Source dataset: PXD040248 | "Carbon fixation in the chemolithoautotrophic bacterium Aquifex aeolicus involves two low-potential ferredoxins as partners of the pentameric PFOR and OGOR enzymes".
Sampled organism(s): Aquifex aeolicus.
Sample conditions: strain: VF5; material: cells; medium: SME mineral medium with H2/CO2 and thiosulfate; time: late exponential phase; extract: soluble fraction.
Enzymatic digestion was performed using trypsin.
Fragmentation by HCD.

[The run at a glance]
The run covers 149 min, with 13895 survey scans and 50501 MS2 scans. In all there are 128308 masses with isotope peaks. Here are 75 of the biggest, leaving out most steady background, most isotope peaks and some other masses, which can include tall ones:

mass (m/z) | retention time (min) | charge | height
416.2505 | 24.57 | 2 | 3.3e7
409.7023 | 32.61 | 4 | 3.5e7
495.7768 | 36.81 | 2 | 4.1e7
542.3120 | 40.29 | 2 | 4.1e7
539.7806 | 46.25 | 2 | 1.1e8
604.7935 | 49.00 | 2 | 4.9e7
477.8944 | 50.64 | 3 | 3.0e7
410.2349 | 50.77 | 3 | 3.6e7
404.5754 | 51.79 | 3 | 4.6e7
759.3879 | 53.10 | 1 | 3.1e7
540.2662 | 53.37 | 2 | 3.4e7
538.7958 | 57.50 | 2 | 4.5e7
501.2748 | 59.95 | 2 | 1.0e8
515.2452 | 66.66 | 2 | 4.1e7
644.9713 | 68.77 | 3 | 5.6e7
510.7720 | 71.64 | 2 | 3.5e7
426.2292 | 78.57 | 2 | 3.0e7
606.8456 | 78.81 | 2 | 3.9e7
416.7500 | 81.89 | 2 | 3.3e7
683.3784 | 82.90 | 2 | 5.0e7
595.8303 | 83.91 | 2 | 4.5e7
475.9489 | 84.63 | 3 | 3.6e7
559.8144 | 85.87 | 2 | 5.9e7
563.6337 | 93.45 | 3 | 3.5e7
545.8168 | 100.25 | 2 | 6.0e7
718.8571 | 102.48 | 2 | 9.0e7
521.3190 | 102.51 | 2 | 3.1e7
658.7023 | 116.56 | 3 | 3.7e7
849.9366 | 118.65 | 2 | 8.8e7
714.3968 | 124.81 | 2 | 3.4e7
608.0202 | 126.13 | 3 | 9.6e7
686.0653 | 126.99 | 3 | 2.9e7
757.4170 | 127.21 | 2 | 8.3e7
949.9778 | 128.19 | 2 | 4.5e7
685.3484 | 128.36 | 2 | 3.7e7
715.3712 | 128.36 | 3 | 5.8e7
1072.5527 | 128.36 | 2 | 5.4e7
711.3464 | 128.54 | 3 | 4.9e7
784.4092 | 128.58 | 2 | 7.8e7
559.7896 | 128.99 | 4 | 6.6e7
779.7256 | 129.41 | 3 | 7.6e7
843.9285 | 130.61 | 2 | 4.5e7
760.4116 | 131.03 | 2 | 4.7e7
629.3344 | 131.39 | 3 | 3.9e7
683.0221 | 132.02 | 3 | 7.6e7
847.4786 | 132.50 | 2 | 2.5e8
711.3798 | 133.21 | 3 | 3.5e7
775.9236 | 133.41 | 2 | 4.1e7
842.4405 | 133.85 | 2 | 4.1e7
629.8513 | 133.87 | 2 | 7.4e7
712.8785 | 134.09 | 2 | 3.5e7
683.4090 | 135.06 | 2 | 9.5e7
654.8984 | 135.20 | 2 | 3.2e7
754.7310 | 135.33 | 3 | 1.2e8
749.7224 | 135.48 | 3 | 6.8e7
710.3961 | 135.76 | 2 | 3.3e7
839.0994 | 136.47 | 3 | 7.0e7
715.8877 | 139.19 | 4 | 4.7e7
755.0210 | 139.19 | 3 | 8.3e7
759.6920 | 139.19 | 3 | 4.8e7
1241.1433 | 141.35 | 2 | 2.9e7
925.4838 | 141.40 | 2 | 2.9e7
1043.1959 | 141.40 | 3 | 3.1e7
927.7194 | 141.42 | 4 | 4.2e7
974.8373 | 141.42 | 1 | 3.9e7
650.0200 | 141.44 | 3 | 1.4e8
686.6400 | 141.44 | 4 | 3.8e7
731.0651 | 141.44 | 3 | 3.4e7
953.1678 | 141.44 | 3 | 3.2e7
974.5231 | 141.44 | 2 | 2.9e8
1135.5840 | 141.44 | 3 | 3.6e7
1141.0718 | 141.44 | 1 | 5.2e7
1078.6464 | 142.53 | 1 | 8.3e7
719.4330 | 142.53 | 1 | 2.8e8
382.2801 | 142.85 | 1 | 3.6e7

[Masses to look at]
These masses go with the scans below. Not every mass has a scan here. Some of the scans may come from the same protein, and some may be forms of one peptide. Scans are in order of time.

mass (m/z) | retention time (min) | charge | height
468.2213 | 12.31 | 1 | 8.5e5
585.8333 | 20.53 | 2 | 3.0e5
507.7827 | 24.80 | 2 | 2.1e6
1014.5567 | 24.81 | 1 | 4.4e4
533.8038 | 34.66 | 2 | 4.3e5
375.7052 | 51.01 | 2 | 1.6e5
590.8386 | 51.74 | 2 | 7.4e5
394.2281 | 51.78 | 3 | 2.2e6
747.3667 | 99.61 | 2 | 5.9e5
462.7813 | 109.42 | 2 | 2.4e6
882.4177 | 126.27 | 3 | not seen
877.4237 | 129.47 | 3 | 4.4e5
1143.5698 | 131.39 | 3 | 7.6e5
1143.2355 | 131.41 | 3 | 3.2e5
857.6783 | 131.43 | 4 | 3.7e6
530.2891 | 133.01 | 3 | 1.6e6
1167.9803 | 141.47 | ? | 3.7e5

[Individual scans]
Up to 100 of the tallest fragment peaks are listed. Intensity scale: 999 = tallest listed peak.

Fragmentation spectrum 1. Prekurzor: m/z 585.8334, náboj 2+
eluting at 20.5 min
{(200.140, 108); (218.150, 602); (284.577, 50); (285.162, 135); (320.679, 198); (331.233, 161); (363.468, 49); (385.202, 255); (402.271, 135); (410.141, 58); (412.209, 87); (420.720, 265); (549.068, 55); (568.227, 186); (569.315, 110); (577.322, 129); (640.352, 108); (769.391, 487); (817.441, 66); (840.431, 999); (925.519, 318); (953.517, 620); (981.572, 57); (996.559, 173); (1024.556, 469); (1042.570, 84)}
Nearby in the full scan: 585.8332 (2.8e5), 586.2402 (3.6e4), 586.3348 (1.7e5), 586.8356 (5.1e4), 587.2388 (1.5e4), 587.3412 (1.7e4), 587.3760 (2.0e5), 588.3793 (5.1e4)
Rank 1: RVANQAEAIAK [99%]
Interpreted peaks:
- 840.431: b(8)
- 953.517: b(9)
- 218.150: y(2)
- 769.391: b(7)
- 1024.556: b(10)
- 925.519: a(9)
- 420.720: b(8)++
- 385.202: b(7)++
- 320.679: b(6)++
- 996.559: a(10)
- 331.233: y(3)
- 285.162: b(5)++
- 402.271: y(4)
- 577.322: p-NH3++
- 569.315: b(5)
- 200.140: y(2)-H2O
- 640.352: b(6)
- 412.209: b(8)-NH3++

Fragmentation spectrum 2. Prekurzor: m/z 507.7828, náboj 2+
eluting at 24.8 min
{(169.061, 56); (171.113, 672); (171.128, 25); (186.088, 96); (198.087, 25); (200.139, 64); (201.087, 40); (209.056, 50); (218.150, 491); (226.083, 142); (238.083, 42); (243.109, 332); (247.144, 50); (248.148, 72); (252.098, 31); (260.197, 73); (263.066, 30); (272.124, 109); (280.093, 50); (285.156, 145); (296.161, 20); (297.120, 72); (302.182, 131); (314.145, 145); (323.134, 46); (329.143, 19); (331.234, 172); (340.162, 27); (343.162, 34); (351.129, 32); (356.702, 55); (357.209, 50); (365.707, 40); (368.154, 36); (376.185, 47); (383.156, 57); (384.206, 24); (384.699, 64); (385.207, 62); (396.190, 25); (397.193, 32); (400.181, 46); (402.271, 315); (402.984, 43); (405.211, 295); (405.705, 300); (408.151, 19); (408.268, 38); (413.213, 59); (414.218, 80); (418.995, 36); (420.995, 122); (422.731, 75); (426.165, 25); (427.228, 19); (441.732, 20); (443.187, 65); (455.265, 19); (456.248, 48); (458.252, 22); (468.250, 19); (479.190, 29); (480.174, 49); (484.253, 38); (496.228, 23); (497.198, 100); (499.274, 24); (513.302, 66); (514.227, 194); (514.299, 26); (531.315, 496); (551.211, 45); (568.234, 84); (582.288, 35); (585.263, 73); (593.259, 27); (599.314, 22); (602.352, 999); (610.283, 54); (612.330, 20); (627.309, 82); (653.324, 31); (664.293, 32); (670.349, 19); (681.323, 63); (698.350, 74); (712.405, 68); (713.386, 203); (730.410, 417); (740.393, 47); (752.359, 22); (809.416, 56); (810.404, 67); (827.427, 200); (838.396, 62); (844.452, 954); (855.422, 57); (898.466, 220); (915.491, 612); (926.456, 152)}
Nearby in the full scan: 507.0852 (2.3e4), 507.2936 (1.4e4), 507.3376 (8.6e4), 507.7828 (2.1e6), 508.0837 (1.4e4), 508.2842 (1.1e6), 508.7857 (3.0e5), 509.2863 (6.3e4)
Against scan 1, the neutral mass is about 156.10 Da lighter. Recurring here: scan 1's y(2), y(3) and y(4). Moved by the same mass: that scan's b(5) to 413.213 (b(4) here), b(6) to 484.253 (b(5) here).
Rank 1: VANQAEAIAK [99%]
Interpreted peaks:
- 602.352: y(6)
- 844.452: y(8)
- 171.113: b(2)
- 915.491: y(9)
- 531.315: y(5)
- 218.150: y(2)
- 730.410: y(7)
- 243.109: NQ internal
- 402.271: y(4)
- 898.466: y(9)-NH3
- 713.386: y(7)-NH3
- 827.427: y(8)-NH3
- 331.234: y(3)
- 314.145: ANQ internal
- 285.156: b(3)
- 272.124: AEA internal
- 186.088: AN internal
- 414.218: y(8)-NH3++
- 422.731: y(8)++
- 712.405: y(7)-H2O
- 513.302: y(5)-H2O
- 443.187: NQAE internal
- 200.139: y(2)-H2O
- 385.207: AEAI internal
- 413.213: b(4)
- 356.702: y(7)-H2O++
- 400.181: QAEA internal
- 365.707: y(7)++
- 201.087: AE internal
- 484.253: b(5)
- 396.190: b(4)-NH3
- 499.274: p-NH3++
- 458.252: y(9)++
- 329.143: QAE internal

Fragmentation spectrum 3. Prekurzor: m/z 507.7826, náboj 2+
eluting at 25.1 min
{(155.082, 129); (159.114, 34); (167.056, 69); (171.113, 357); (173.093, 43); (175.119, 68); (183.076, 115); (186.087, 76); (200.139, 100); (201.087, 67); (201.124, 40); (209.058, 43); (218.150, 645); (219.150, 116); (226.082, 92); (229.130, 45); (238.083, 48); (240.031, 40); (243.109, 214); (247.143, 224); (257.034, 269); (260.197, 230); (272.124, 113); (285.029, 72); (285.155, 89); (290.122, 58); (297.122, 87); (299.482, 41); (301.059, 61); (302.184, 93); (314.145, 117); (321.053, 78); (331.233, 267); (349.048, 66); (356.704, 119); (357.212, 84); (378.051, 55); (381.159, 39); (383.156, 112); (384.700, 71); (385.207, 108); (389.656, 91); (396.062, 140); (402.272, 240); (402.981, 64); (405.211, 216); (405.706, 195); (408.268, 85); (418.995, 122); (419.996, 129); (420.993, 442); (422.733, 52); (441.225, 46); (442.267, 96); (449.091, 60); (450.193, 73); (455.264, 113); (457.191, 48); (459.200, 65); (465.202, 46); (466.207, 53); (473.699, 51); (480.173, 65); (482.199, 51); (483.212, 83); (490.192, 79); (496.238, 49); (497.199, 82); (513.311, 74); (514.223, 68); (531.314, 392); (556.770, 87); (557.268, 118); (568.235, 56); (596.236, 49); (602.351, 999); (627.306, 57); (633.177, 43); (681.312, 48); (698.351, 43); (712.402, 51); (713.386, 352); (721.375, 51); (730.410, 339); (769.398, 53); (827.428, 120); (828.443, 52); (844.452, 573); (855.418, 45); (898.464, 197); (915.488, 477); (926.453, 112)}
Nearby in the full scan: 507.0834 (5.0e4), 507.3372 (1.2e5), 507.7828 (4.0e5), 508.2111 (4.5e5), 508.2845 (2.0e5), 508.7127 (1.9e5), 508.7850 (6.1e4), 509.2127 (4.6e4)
Same precursor as scan 2 and at about the same time. Recurring here: that scan's y(3), y(4), y(5), y(6), y(7), y(8), y(8)++ and y(9).
Rank 1: VANQAEAIAK [99%]
Interpreted peaks:
- 602.351: y(6)
- 218.150: y(2)
- 844.452: y(8)
- 915.488: y(9)
- 531.314: y(5)
- 171.113: b(2)
- 713.386: y(7)-NH3
- 730.410: y(7)
- 331.233: y(3)
- 402.272: y(4)
- 243.109: NQ internal
- 898.464: y(9)-NH3
- 827.428: y(8)-NH3
- 356.704: y(7)-H2O++
- 314.145: ANQ internal
- 183.076: AE-H2O internal
- 272.124: AEA internal
- 385.207: AEAI internal
- 200.139: y(2)-H2O
- 285.155: b(3)
- 186.087: AN internal
- 201.087: AE internal
- 422.733: y(8)++
- 712.402: y(7)-H2O
- 173.093: AE-CO internal
- 201.124: y(2)-NH3

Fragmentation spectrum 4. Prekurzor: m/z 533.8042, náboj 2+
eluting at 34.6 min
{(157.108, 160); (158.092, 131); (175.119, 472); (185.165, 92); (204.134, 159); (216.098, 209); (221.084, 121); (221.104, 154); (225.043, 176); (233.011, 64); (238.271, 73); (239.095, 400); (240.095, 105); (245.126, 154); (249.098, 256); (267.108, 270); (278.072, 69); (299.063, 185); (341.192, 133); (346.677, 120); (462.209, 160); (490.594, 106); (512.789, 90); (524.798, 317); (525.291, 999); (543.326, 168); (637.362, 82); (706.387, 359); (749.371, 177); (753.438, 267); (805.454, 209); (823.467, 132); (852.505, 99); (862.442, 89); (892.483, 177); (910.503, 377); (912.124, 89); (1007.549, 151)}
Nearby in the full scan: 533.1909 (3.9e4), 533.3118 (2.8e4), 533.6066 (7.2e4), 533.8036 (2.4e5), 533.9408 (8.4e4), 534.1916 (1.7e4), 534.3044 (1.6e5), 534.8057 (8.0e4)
Rank 1: RSSVLYVSR [99%]
Interpreted peaks:
- 525.291: p-NH3++
- 175.119: y(1)
- 910.503: y(8)
- 706.387: b(6)
- 524.798: p-H2O++
- 805.454: b(7)
- 892.483: b(8)
- 543.326: b(5)
- 157.108: y(1)-H2O
- 245.126: y(2)-NH3
- 823.467: y(7)
- 158.092: y(1)-NH3
- 637.362: y(5)

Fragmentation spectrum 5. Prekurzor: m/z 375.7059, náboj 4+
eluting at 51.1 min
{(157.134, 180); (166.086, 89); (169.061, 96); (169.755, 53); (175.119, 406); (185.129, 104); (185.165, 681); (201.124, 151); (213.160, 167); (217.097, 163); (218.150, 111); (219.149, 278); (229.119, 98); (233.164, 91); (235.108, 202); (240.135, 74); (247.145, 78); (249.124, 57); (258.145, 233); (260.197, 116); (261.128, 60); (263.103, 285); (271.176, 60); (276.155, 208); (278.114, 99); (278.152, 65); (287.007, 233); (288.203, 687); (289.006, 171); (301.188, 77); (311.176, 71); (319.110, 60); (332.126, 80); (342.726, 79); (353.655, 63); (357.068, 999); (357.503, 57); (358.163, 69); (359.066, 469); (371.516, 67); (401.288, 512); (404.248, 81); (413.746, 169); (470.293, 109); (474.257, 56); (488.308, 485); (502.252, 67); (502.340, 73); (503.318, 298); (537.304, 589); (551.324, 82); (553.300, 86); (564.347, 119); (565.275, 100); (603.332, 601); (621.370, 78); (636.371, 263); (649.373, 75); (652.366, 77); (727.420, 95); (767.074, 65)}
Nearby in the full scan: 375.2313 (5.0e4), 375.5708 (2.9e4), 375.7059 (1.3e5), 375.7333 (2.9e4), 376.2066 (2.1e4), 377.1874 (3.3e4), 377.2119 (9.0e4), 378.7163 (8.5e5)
Rank 1: none found

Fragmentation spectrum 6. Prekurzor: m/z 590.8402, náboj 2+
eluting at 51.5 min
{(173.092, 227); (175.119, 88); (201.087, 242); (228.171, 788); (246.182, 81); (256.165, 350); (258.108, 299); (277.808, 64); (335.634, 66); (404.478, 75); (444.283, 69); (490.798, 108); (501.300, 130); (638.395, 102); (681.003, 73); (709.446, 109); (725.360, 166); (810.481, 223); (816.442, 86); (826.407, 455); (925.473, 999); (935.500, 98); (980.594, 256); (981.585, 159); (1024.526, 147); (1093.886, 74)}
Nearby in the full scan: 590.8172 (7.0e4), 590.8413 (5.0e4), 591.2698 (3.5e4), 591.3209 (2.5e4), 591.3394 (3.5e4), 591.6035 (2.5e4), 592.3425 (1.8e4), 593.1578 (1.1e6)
Rank 1: AEGLTAHALAVK [99%]
Interpreted peaks:
- 228.171: y(2)-H2O
- 256.165: ALA internal
- 258.108: b(3)
- 980.594: y(10)
- 201.087: b(2)
- 173.092: a(2)
- 810.481: y(8)
- 709.446: y(7)
- 490.798: y(10)++
- 638.395: y(6)
- 935.500: b(10)
- 246.182: y(2)

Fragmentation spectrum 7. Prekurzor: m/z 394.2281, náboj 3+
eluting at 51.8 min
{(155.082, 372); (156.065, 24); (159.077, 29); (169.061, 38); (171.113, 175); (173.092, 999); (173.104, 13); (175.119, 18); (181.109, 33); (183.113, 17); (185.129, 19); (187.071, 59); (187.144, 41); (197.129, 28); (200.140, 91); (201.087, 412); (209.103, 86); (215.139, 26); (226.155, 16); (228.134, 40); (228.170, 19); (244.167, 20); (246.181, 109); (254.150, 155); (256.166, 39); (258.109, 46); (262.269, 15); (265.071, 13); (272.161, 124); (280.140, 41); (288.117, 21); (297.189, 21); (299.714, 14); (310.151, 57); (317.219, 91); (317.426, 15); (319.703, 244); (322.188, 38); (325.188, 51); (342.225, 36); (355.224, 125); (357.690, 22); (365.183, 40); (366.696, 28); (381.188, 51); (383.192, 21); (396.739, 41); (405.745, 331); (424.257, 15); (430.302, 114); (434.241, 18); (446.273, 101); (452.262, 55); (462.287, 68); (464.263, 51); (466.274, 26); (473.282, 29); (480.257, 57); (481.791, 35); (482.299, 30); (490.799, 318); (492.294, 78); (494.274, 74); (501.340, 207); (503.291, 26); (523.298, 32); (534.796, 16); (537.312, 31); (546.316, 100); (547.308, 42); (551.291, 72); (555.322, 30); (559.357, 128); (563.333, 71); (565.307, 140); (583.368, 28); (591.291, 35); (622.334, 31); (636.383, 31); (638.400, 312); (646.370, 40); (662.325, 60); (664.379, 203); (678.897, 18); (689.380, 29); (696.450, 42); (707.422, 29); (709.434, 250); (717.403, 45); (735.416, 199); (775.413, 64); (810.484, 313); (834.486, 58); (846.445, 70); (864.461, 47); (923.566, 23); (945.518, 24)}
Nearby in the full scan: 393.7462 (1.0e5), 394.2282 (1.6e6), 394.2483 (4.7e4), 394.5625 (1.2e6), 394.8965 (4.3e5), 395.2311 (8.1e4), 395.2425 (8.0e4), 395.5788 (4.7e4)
Same neutral mass as scan 6, in a different charge state and at about the same time. The peaks in common include scan 6's b(2), b(3), y(2), y(6), y(7), y(8) and y(10)++.
Rank 1: AEGLTAHALAVK [99%]
Interpreted peaks:
- 173.092: a(2)
- 201.087: b(2)
- 405.745: y(8)++
- 490.799: y(10)++
- 810.484: y(8)
- 638.400: y(6)
- 709.434: y(7)
- 319.703: y(6)++
- 501.340: y(5)
- 171.113: GL internal
- 254.150: GLT-H2O internal
- 355.224: y(7)++
- 272.161: GLT internal
- 430.302: y(4)
- 246.181: y(2)
- 546.316: y(11)-H2O++
- 317.219: y(3)
- 209.103: AH internal
- 846.445: b(9)-H2O
- 462.287: y(9)++
- 662.325: b(7)-H2O
- 187.071: EG internal
- 310.151: TAH internal
- 381.188: TAHA internal
- 864.461: b(9)
- 258.109: b(3)
- 280.140: AHA internal
- 396.739: y(8)-H2O++
- 187.144: LT-CO internal
- 256.166: ALA internal
- 169.061: EG-H2O internal
- 322.188: HAL internal
- 481.791: y(10)-H2O++
- 181.109: AH-CO internal
- 555.322: y(11)++
- 159.077: EG-CO internal
- 197.129: LT-H2O internal
- 215.139: LT internal
- 923.566: y(9)
- 185.129: AL internal
- 228.170: y(2)-H2O

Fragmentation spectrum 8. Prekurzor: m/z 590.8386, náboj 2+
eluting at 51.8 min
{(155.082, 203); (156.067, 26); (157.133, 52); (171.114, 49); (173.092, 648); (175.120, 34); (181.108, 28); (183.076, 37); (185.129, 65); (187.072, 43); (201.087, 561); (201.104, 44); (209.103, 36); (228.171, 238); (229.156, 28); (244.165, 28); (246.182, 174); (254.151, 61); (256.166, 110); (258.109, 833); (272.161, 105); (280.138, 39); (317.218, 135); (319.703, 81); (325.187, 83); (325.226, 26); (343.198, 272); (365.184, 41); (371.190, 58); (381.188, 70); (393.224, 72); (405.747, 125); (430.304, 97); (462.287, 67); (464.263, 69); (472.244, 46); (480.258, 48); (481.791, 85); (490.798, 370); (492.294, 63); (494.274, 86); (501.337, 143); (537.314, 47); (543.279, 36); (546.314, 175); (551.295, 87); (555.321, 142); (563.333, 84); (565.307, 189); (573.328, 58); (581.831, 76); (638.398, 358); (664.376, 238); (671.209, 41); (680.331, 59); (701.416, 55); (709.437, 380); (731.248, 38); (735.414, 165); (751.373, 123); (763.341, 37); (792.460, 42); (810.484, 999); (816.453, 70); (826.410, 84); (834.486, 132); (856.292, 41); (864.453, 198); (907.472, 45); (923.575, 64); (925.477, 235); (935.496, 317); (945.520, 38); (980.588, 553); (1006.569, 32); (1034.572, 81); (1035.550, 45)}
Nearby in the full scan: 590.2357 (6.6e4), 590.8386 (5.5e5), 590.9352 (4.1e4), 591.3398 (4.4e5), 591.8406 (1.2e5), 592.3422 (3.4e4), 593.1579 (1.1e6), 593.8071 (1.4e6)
The same neutral mass as scan 7, in a different charge state and at about the same time. The peaks in common include scan 7's y(6)++, y(7), y(8), y(8)++, y(9), y(9)++, y(10)++ and y(11)++.
Rank 1: AEGLTAHALAVK [99%]
Interpreted peaks:
- 810.484: y(8)
- 258.109: b(3)
- 173.092: a(2)
- 201.087: b(2)
- 980.588: y(10)
- 709.437: y(7)
- 490.798: y(10)++
- 638.398: y(6)
- 935.496: b(10)
- 343.198: a(4)
- 228.171: y(2)-H2O
- 864.453: b(9)
- 546.314: y(11)-H2O++
- 246.182: y(2)
- 501.337: y(5)
- 555.321: y(11)++
- 317.218: y(3)
- 405.747: y(8)++
- 751.373: b(8)
- 256.166: ALA internal
- 272.161: GLT internal
- 430.304: y(4)
- 481.791: y(10)-H2O++
- 319.703: y(6)++
- 1034.572: b(11)
- 581.831: p-H2O++
- 393.224: AHAL internal
- 381.188: TAHA internal
- 462.287: y(9)++
- 185.129: AL internal
- 923.575: y(9)
- 254.151: GLT-H2O internal
- 680.331: b(7)
- 371.190: b(4)
- 157.133: AL-CO internal
- 171.114: GL internal
- 472.244: b(5)
- 187.072: EG internal
- 280.138: AHA internal
- 183.076: b(2)-H2O
- 543.279: b(6)
- 209.103: AH internal
- 1006.569: a(11)
- 181.108: AH-CO internal
- 229.156: y(2)-NH3

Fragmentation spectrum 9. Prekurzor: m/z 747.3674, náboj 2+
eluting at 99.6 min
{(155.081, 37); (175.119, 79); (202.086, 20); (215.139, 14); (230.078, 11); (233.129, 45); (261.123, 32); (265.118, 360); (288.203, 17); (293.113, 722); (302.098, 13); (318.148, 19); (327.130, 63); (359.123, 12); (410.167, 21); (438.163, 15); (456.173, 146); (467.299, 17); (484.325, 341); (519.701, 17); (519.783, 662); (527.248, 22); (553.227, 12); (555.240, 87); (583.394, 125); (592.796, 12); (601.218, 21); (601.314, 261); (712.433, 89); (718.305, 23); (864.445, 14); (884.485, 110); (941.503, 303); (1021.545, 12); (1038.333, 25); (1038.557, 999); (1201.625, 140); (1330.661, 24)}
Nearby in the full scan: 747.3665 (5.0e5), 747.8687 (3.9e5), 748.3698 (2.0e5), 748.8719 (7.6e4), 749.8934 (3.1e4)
Rank 1: YEDC[+57.0215]KNGARKPR [55%]
Interpreted peaks:
- 293.113: b(2)
- 265.118: a(2)
- 601.314: y(10)++
- 1201.625: y(10)
- 175.119: y(1)
- 1330.661: y(11)
- 592.796: y(10)-NH3++

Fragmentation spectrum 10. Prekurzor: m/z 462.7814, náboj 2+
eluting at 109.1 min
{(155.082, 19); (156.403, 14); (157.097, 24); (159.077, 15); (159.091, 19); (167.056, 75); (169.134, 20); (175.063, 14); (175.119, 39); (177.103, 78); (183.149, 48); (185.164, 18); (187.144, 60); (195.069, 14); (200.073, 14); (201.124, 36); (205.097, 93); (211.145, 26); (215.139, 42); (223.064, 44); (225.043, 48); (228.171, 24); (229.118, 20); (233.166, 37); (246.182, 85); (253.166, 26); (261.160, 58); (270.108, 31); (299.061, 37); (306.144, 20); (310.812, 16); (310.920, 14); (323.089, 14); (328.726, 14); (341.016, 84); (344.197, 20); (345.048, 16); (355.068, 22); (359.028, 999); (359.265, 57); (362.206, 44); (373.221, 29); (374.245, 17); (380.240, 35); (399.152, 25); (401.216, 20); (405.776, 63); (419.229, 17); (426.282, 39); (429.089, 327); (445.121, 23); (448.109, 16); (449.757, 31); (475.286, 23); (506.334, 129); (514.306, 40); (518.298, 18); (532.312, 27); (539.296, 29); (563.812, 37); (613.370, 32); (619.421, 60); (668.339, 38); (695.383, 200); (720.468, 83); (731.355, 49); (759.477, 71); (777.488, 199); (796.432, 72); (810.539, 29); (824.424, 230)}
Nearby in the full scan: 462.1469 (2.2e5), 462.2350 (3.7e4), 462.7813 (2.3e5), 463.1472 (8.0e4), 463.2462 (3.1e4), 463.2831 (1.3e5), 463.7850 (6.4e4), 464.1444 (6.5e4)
Rank 1: FGTIFLVK [99%]
Interpreted peaks:
- 777.488: y(7)
- 506.334: y(4)
- 205.097: b(2)
- 246.182: y(2)
- 720.468: y(6)
- 177.103: a(2)
- 759.477: y(7)-H2O
- 619.421: y(5)
- 359.265: y(3)
- 362.206: TIF internal
- 380.240: y(7)-H2O++
- 228.171: y(2)-H2O
- 401.216: b(4)-H2O
- 306.144: b(3)
- 344.197: TIF-H2O internal
- 374.245: IFL internal
- 419.229: b(4)

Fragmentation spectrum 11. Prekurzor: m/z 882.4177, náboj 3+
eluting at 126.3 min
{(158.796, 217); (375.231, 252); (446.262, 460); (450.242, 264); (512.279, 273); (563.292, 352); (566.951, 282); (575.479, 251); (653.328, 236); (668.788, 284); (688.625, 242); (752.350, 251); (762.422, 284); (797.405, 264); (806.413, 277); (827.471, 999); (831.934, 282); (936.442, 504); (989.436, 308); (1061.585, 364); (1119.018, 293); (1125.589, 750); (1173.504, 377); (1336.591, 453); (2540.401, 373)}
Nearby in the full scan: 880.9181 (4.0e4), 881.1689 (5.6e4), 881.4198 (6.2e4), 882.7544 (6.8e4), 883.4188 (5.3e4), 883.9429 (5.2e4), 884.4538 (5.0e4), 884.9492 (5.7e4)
Rank 1: DLYHAC[+57.0215]EVANYIAPEHLEVM[+15.9949]VR [60%]
Interpreted peaks:
- 1173.504: b(10)
- 1061.585: y(9)-CH4SO
- 563.292: y(9)++
- 668.788: b(11)++
- 762.422: y(6)
- 450.242: y(7)++

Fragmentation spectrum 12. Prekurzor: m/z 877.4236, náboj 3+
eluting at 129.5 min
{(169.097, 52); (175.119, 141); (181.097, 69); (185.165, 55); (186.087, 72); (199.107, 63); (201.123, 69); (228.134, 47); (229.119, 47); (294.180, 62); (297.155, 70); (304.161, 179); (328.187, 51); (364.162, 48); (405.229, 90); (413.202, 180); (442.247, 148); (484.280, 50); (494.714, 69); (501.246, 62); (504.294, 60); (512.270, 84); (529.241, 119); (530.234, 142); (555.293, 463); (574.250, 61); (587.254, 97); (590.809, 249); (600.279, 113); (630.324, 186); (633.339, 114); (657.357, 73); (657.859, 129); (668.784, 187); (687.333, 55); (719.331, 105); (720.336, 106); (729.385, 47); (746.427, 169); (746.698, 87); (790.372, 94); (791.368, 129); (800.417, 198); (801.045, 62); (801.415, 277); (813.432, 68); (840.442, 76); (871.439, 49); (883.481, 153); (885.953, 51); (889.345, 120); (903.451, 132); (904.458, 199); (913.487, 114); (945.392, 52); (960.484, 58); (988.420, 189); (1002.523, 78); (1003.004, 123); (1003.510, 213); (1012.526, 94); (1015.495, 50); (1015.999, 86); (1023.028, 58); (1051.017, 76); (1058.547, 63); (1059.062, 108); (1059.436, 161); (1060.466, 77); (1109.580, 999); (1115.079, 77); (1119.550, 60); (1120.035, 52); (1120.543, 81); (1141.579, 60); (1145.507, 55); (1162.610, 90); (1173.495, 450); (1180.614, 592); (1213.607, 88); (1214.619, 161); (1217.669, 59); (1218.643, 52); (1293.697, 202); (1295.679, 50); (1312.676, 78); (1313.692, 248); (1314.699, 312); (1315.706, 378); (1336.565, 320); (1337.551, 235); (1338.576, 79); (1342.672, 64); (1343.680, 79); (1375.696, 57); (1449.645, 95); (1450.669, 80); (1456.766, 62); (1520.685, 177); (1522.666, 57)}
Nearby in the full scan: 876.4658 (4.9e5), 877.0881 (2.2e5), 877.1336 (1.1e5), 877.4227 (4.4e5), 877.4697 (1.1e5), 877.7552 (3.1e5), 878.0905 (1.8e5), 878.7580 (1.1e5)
Rank 1: DLYHAC[+57.0215]EVANYIAPEHLEVMVR with an M+1 precursor [99%]
Interpreted peaks:
- 1109.580: y(9)
- 1180.614: y(10)
- 555.293: y(9)++
- 1173.495: b(10)
- 1336.565: b(11)
- 590.809: y(10)++
- 1293.697: y(11)
- 988.420: b(8)
- 668.784: b(11)++
- 1520.685: b(13)
- 746.427: y(6)
- 883.481: y(7)
- 442.247: y(7)++
- 530.234: b(9)++
- 175.119: y(1)
- 889.345: b(7)
- 529.241: b(4)
- 633.339: y(5)
- 600.279: b(5)
- 587.254: b(10)++
- 1449.645: b(12)
- 1012.526: y(8)
- 1162.610: y(10)-H2O
- 405.229: y(3)
- 746.698: y(19)+++
- 1015.999: y(17)++ 13C
- 1051.017: y(18)++
- 186.087: AN internal
- 201.123: a(2)
- 494.714: b(8)++
- 1456.766: y(12)
- 501.246: a(4)
- 504.294: y(4)
- 1119.550: y(19)++
- 1145.507: a(10)
- 169.097: AP internal
- 1015.495: y(17)++
- 364.162: PEH internal
- 229.119: b(2)

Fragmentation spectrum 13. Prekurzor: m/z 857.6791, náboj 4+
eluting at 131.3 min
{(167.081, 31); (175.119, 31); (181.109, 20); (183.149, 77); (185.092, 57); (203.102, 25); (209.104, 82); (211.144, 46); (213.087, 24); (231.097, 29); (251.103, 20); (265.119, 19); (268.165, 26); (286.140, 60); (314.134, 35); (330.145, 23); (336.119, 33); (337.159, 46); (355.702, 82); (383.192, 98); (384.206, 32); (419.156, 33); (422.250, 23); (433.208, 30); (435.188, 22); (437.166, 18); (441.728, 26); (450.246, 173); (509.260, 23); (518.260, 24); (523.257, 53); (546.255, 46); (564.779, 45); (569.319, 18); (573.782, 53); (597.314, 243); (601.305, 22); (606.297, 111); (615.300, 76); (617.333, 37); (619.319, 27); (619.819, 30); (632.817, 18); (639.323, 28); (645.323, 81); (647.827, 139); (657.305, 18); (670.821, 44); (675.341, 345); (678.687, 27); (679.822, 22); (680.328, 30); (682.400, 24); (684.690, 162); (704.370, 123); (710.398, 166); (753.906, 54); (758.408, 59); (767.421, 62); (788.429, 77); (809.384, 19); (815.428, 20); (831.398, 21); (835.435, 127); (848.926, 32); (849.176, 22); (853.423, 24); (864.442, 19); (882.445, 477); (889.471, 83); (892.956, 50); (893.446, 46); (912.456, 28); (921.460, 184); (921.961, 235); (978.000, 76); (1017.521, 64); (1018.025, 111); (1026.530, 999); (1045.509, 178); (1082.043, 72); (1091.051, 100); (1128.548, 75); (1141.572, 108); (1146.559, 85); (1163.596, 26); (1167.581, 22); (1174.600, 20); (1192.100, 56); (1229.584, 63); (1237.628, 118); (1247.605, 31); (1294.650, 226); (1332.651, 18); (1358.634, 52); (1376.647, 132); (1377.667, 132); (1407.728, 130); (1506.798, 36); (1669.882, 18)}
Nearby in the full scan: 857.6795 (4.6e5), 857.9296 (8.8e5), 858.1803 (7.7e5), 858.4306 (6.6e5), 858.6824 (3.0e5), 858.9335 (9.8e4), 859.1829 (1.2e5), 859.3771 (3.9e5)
Rank 1: HAGAIFLGDYTTEPLGDYVLGPNHTLPTGGSTR [99%]
Interpreted peaks:
- 1026.530: y(10)
- 882.445: b(9)
- 675.341: y(7)
- 597.314: b(6)
- 921.961: y(18)++ 13C
- 1294.650: y(13)
- 921.460: y(18)++
- 1045.509: b(10)
- 450.246: b(5)
- 710.398: b(7)
- 684.690: y(20)+++
- 647.827: y(13)++
- 1376.647: b(13)
- 1407.728: y(14)
- 835.435: y(16)++
- 704.370: y(14)++
- 1237.628: y(12)
- 1018.025: y(20)-NH3++
- 1141.572: y(22)++
- 1091.051: y(21)++
- 383.192: PLGD internal
- 1146.559: b(11)
- 889.471: y(9)
- 209.104: b(2)
- 355.702: b(7)++
- 645.323: PLGDYV internal
- 788.429: y(8)
- 183.149: PL-CO internal
- 978.000: y(19)++
- 615.300: b(12)-H2O++
- 1128.548: b(11)-H2O
- 1082.043: y(21)-H2O++
- 1017.521: y(20)-H2O++
- 1229.584: b(12)-H2O
- 767.421: b(8)
- 286.140: LGD internal
- 185.092: TT-H2O internal
- 1192.100: y(23)++
- 753.906: y(15)++
- 523.257: b(10)++
- 573.782: b(11)++
- 1358.634: b(13)-H2O
- 892.956: y(17)++
- 546.255: PLGDY internal
- 337.159: b(4)
- 211.144: PL internal
- 564.779: b(11)-H2O++
- 1506.798: y(15)
- 336.119: GDY internal
- 1247.605: b(12)
- 175.119: y(1)
- 680.328: b(13)-H2O++ 13C
- 433.208: FLGD internal
- 619.819: y(12)++ 13C
- 231.097: TE internal
- 639.323: y(13)-NH3++
- 912.456: y(18)-H2O++
- 619.319: y(12)++
- 268.165: PLG internal
- 441.728: b(9)++
- 203.102: TT internal
- 682.400: a(7)
- 853.423: p-NH3++++
- 213.087: TE-H2O internal
- 422.250: a(5)
- 679.822: b(13)-H2O++
- 435.188: GDYV internal
- 181.109: a(2)
- 265.119: YT internal
- 864.442: b(9)-H2O
- 569.319: a(6)
- 437.166: GDYT internal
- 1669.882: y(16)

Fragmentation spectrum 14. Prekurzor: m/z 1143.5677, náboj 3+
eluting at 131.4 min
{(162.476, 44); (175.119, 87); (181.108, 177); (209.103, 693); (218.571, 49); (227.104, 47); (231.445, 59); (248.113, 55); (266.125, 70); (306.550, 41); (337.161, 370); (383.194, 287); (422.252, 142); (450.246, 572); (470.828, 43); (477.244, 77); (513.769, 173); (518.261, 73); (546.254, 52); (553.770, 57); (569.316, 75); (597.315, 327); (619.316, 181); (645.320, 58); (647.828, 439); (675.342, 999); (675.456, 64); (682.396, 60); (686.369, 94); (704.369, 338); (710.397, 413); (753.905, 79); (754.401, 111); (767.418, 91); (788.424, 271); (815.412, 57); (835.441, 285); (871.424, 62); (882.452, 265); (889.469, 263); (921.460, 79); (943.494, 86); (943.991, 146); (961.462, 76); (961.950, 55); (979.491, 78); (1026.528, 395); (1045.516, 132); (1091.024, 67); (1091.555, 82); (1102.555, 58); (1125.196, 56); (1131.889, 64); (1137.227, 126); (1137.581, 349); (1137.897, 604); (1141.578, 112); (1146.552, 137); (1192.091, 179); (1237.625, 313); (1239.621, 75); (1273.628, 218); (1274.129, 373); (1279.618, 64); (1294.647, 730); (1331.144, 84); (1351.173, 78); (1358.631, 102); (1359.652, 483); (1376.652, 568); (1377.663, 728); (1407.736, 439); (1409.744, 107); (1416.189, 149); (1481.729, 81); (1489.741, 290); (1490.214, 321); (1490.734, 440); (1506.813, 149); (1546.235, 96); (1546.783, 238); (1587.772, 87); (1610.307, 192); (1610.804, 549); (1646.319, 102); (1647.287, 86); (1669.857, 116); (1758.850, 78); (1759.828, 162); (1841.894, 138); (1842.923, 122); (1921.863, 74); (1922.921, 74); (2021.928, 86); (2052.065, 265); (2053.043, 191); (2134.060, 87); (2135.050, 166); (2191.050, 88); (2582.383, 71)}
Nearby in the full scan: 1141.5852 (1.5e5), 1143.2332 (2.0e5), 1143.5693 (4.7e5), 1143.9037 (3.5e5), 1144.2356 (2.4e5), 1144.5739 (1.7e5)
Rank 1: HAGAIFLGDYTTEPLGDYVLGPNHTLPTGGSTR with an M+1 precursor [99%]
Interpreted peaks:
- 675.342: y(7)
- 1294.647: y(13)
- 1377.663: b(13) 13C
- 209.103: b(2)
- 450.246: b(5)
- 1376.652: b(13)
- 1610.804: y(31)++ 13C
- 1359.652: y(26)++
- 647.828: y(13)++
- 1407.736: y(14)
- 710.397: b(7)
- 1026.528: y(10)
- 1274.129: y(24)++ 13C
- 337.161: b(4)
- 704.369: y(14)++
- 597.315: b(6)
- 1237.625: y(12)
- 1489.741: y(28)++
- 383.194: PLGD internal
- 835.441: y(16)++
- 788.424: y(8)
- 882.452: b(9)
- 2052.065: y(20)
- 889.469: y(9)
- 1273.628: y(24)++
- 1610.307: y(31)++
- 619.316: y(12)++
- 1192.091: y(23)++
- 181.108: a(2)
- 513.769: y(10)++
- 2135.050: b(20) 13C
- 1506.813: y(15)
- 1416.189: y(27)++
- 422.252: a(5)
- 1841.894: y(18)
- 1146.552: b(11)
- 1045.516: b(10)
- 1137.227: p-H2O+++
- 1669.857: y(16)
- 1141.578: y(22)++
- 754.401: y(15)++ 13C
- 1358.631: b(13)-H2O
- 767.418: b(8)
- 2191.050: b(21)
- 2134.060: b(20)
- 175.119: y(1)
- 1331.144: y(25)++
- 921.460: y(18)++
- 753.905: y(15)++
- 1758.850: b(17)
- 477.244: y(5)
- 961.462: b(18)++
- 569.316: a(6)
- 1921.863: b(18)
- 266.125: b(3)
- 645.320: PLGDYV internal
- 248.113: b(3)-H2O
- 546.254: PLGDY internal
- 227.104: EP internal

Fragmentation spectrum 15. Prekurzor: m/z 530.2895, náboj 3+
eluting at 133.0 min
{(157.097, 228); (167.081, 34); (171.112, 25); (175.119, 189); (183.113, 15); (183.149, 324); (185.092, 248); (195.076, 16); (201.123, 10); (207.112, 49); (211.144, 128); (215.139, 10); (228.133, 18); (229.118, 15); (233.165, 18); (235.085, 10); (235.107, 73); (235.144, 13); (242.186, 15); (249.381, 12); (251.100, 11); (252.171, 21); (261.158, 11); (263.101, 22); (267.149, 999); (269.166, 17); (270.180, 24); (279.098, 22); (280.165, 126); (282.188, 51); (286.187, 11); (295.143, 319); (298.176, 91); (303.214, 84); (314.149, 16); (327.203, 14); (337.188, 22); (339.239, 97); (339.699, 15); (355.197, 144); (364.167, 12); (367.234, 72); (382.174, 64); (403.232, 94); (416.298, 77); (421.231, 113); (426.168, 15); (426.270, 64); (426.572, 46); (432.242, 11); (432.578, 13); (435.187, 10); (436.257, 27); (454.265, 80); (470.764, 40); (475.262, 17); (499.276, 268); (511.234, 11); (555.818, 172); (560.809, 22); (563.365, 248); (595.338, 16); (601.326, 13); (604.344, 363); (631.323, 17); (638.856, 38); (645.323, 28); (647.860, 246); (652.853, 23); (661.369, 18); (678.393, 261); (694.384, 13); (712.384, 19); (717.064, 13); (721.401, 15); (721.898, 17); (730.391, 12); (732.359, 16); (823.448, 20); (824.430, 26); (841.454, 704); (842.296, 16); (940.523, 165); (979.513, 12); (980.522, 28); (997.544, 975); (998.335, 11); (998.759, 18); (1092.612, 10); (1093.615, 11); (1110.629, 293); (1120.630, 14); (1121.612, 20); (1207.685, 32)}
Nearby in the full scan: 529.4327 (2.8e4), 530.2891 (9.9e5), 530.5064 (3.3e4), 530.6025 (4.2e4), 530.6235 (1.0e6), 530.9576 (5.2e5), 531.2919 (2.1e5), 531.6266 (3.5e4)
Rank 1: FFSPLGVYDFIKR [99%]
Interpreted peaks:
- 267.149: a(2)
- 997.544: y(8)
- 841.454: y(6)
- 604.344: y(10)++
- 183.149: PL-CO internal
- 295.143: b(2)
- 1110.629: y(9)
- 499.276: y(8)++
- 678.393: y(5)
- 563.365: y(4)
- 185.092: SP internal
- 647.860: y(11)++
- 157.097: GV internal
- 175.119: y(1)
- 555.818: y(9)++
- 940.523: y(7)
- 355.197: SPLG internal
- 211.144: PL internal
- 280.165: SPL-H2O internal
- 421.231: y(6)++
- 403.232: y(10)+++
- 298.176: SPL internal
- 303.214: y(2)
- 416.298: y(3)
- 235.107: FS internal
- 367.234: PLGV internal
- 382.174: b(3)
- 282.188: y(4)++
- 207.112: FS-CO internal
- 470.764: y(7)++
- 638.856: y(11)-H2O++
- 167.081: SP-H2O internal
- 1207.685: y(10)
- 980.522: y(8)-NH3
- 645.323: PLGVYD internal
- 824.430: y(6)-NH3
- 171.112: LG internal
- 270.180: LGV internal
- 263.101: DF internal
- 279.098: YD internal
- 823.448: y(6)-H2O
- 712.384: y(12)-H2O++
- 661.369: y(5)-NH3
- 233.165: FI-CO internal
- 721.898: y(12)++ 13C
- 631.323: b(6)-H2O
- 595.338: y(10)-H2O++
- 339.699: y(5)++
- 242.186: IK internal
- 426.168: YDF internal
- 721.401: y(12)++
- 432.578: y(11)+++ 13C
- 730.391: b(7)-H2O
- 364.167: b(3)-H2O
- 286.187: y(2)-NH3
- 1093.615: y(9)-H2O 13C
- 251.100: YD-CO internal
- 432.242: y(11)+++
- 261.158: FI internal
- 435.187: GVYD internal
- 1092.612: y(9)-H2O

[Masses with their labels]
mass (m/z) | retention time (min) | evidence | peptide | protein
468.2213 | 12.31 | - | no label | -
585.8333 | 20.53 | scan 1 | RVANQAEAIAK | hisD
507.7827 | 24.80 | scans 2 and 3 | VANQAEAIAK | hisD
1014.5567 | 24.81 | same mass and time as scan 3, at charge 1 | VANQAEAIAK | hisD
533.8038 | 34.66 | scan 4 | RSSVLYVSR | hisD
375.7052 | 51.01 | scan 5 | no label | -
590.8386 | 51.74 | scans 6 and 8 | AEGLTAHALAVK | hisD
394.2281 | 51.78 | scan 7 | AEGLTAHALAVK | hisD
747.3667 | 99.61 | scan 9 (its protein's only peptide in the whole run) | YEDC[+57.0215]KNGARKPR (uncertain) | Uncharacterized protein (A0A7C5L734), if the peptide is right (rests on one peptide)
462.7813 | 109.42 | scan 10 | FGTIFLVK | hisD
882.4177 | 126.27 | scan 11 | DLYHAC[+57.0215]EVANYIAPEHLEVM[+15.9949]VR (uncertain) | hisD, if the peptide is right
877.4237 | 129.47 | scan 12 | DLYHAC[+57.0215]EVANYIAPEHLEVMVR with an M+1 precursor | hisD
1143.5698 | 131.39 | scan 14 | HAGAIFLGDYTTEPLGDYVLGPNHTLPTGGSTR with an M+1 precursor | hisD
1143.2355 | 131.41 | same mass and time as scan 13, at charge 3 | HAGAIFLGDYTTEPLGDYVLGPNHTLPTGGSTR | hisD
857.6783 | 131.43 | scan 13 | HAGAIFLGDYTTEPLGDYVLGPNHTLPTGGSTR | hisD
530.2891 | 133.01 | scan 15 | FFSPLGVYDFIKR | hisD
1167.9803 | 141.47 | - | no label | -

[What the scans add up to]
- Scans 1, 2, 3, 4, 6, 7, 8, 10, 12, 13, 14 and 15: 8 peptides of Histidinol dehydrogenase (hisD, O66976). These scans cover residues 301-330, 341-394 and 399-421 of its 426 residues. Scan 11 may belong here too.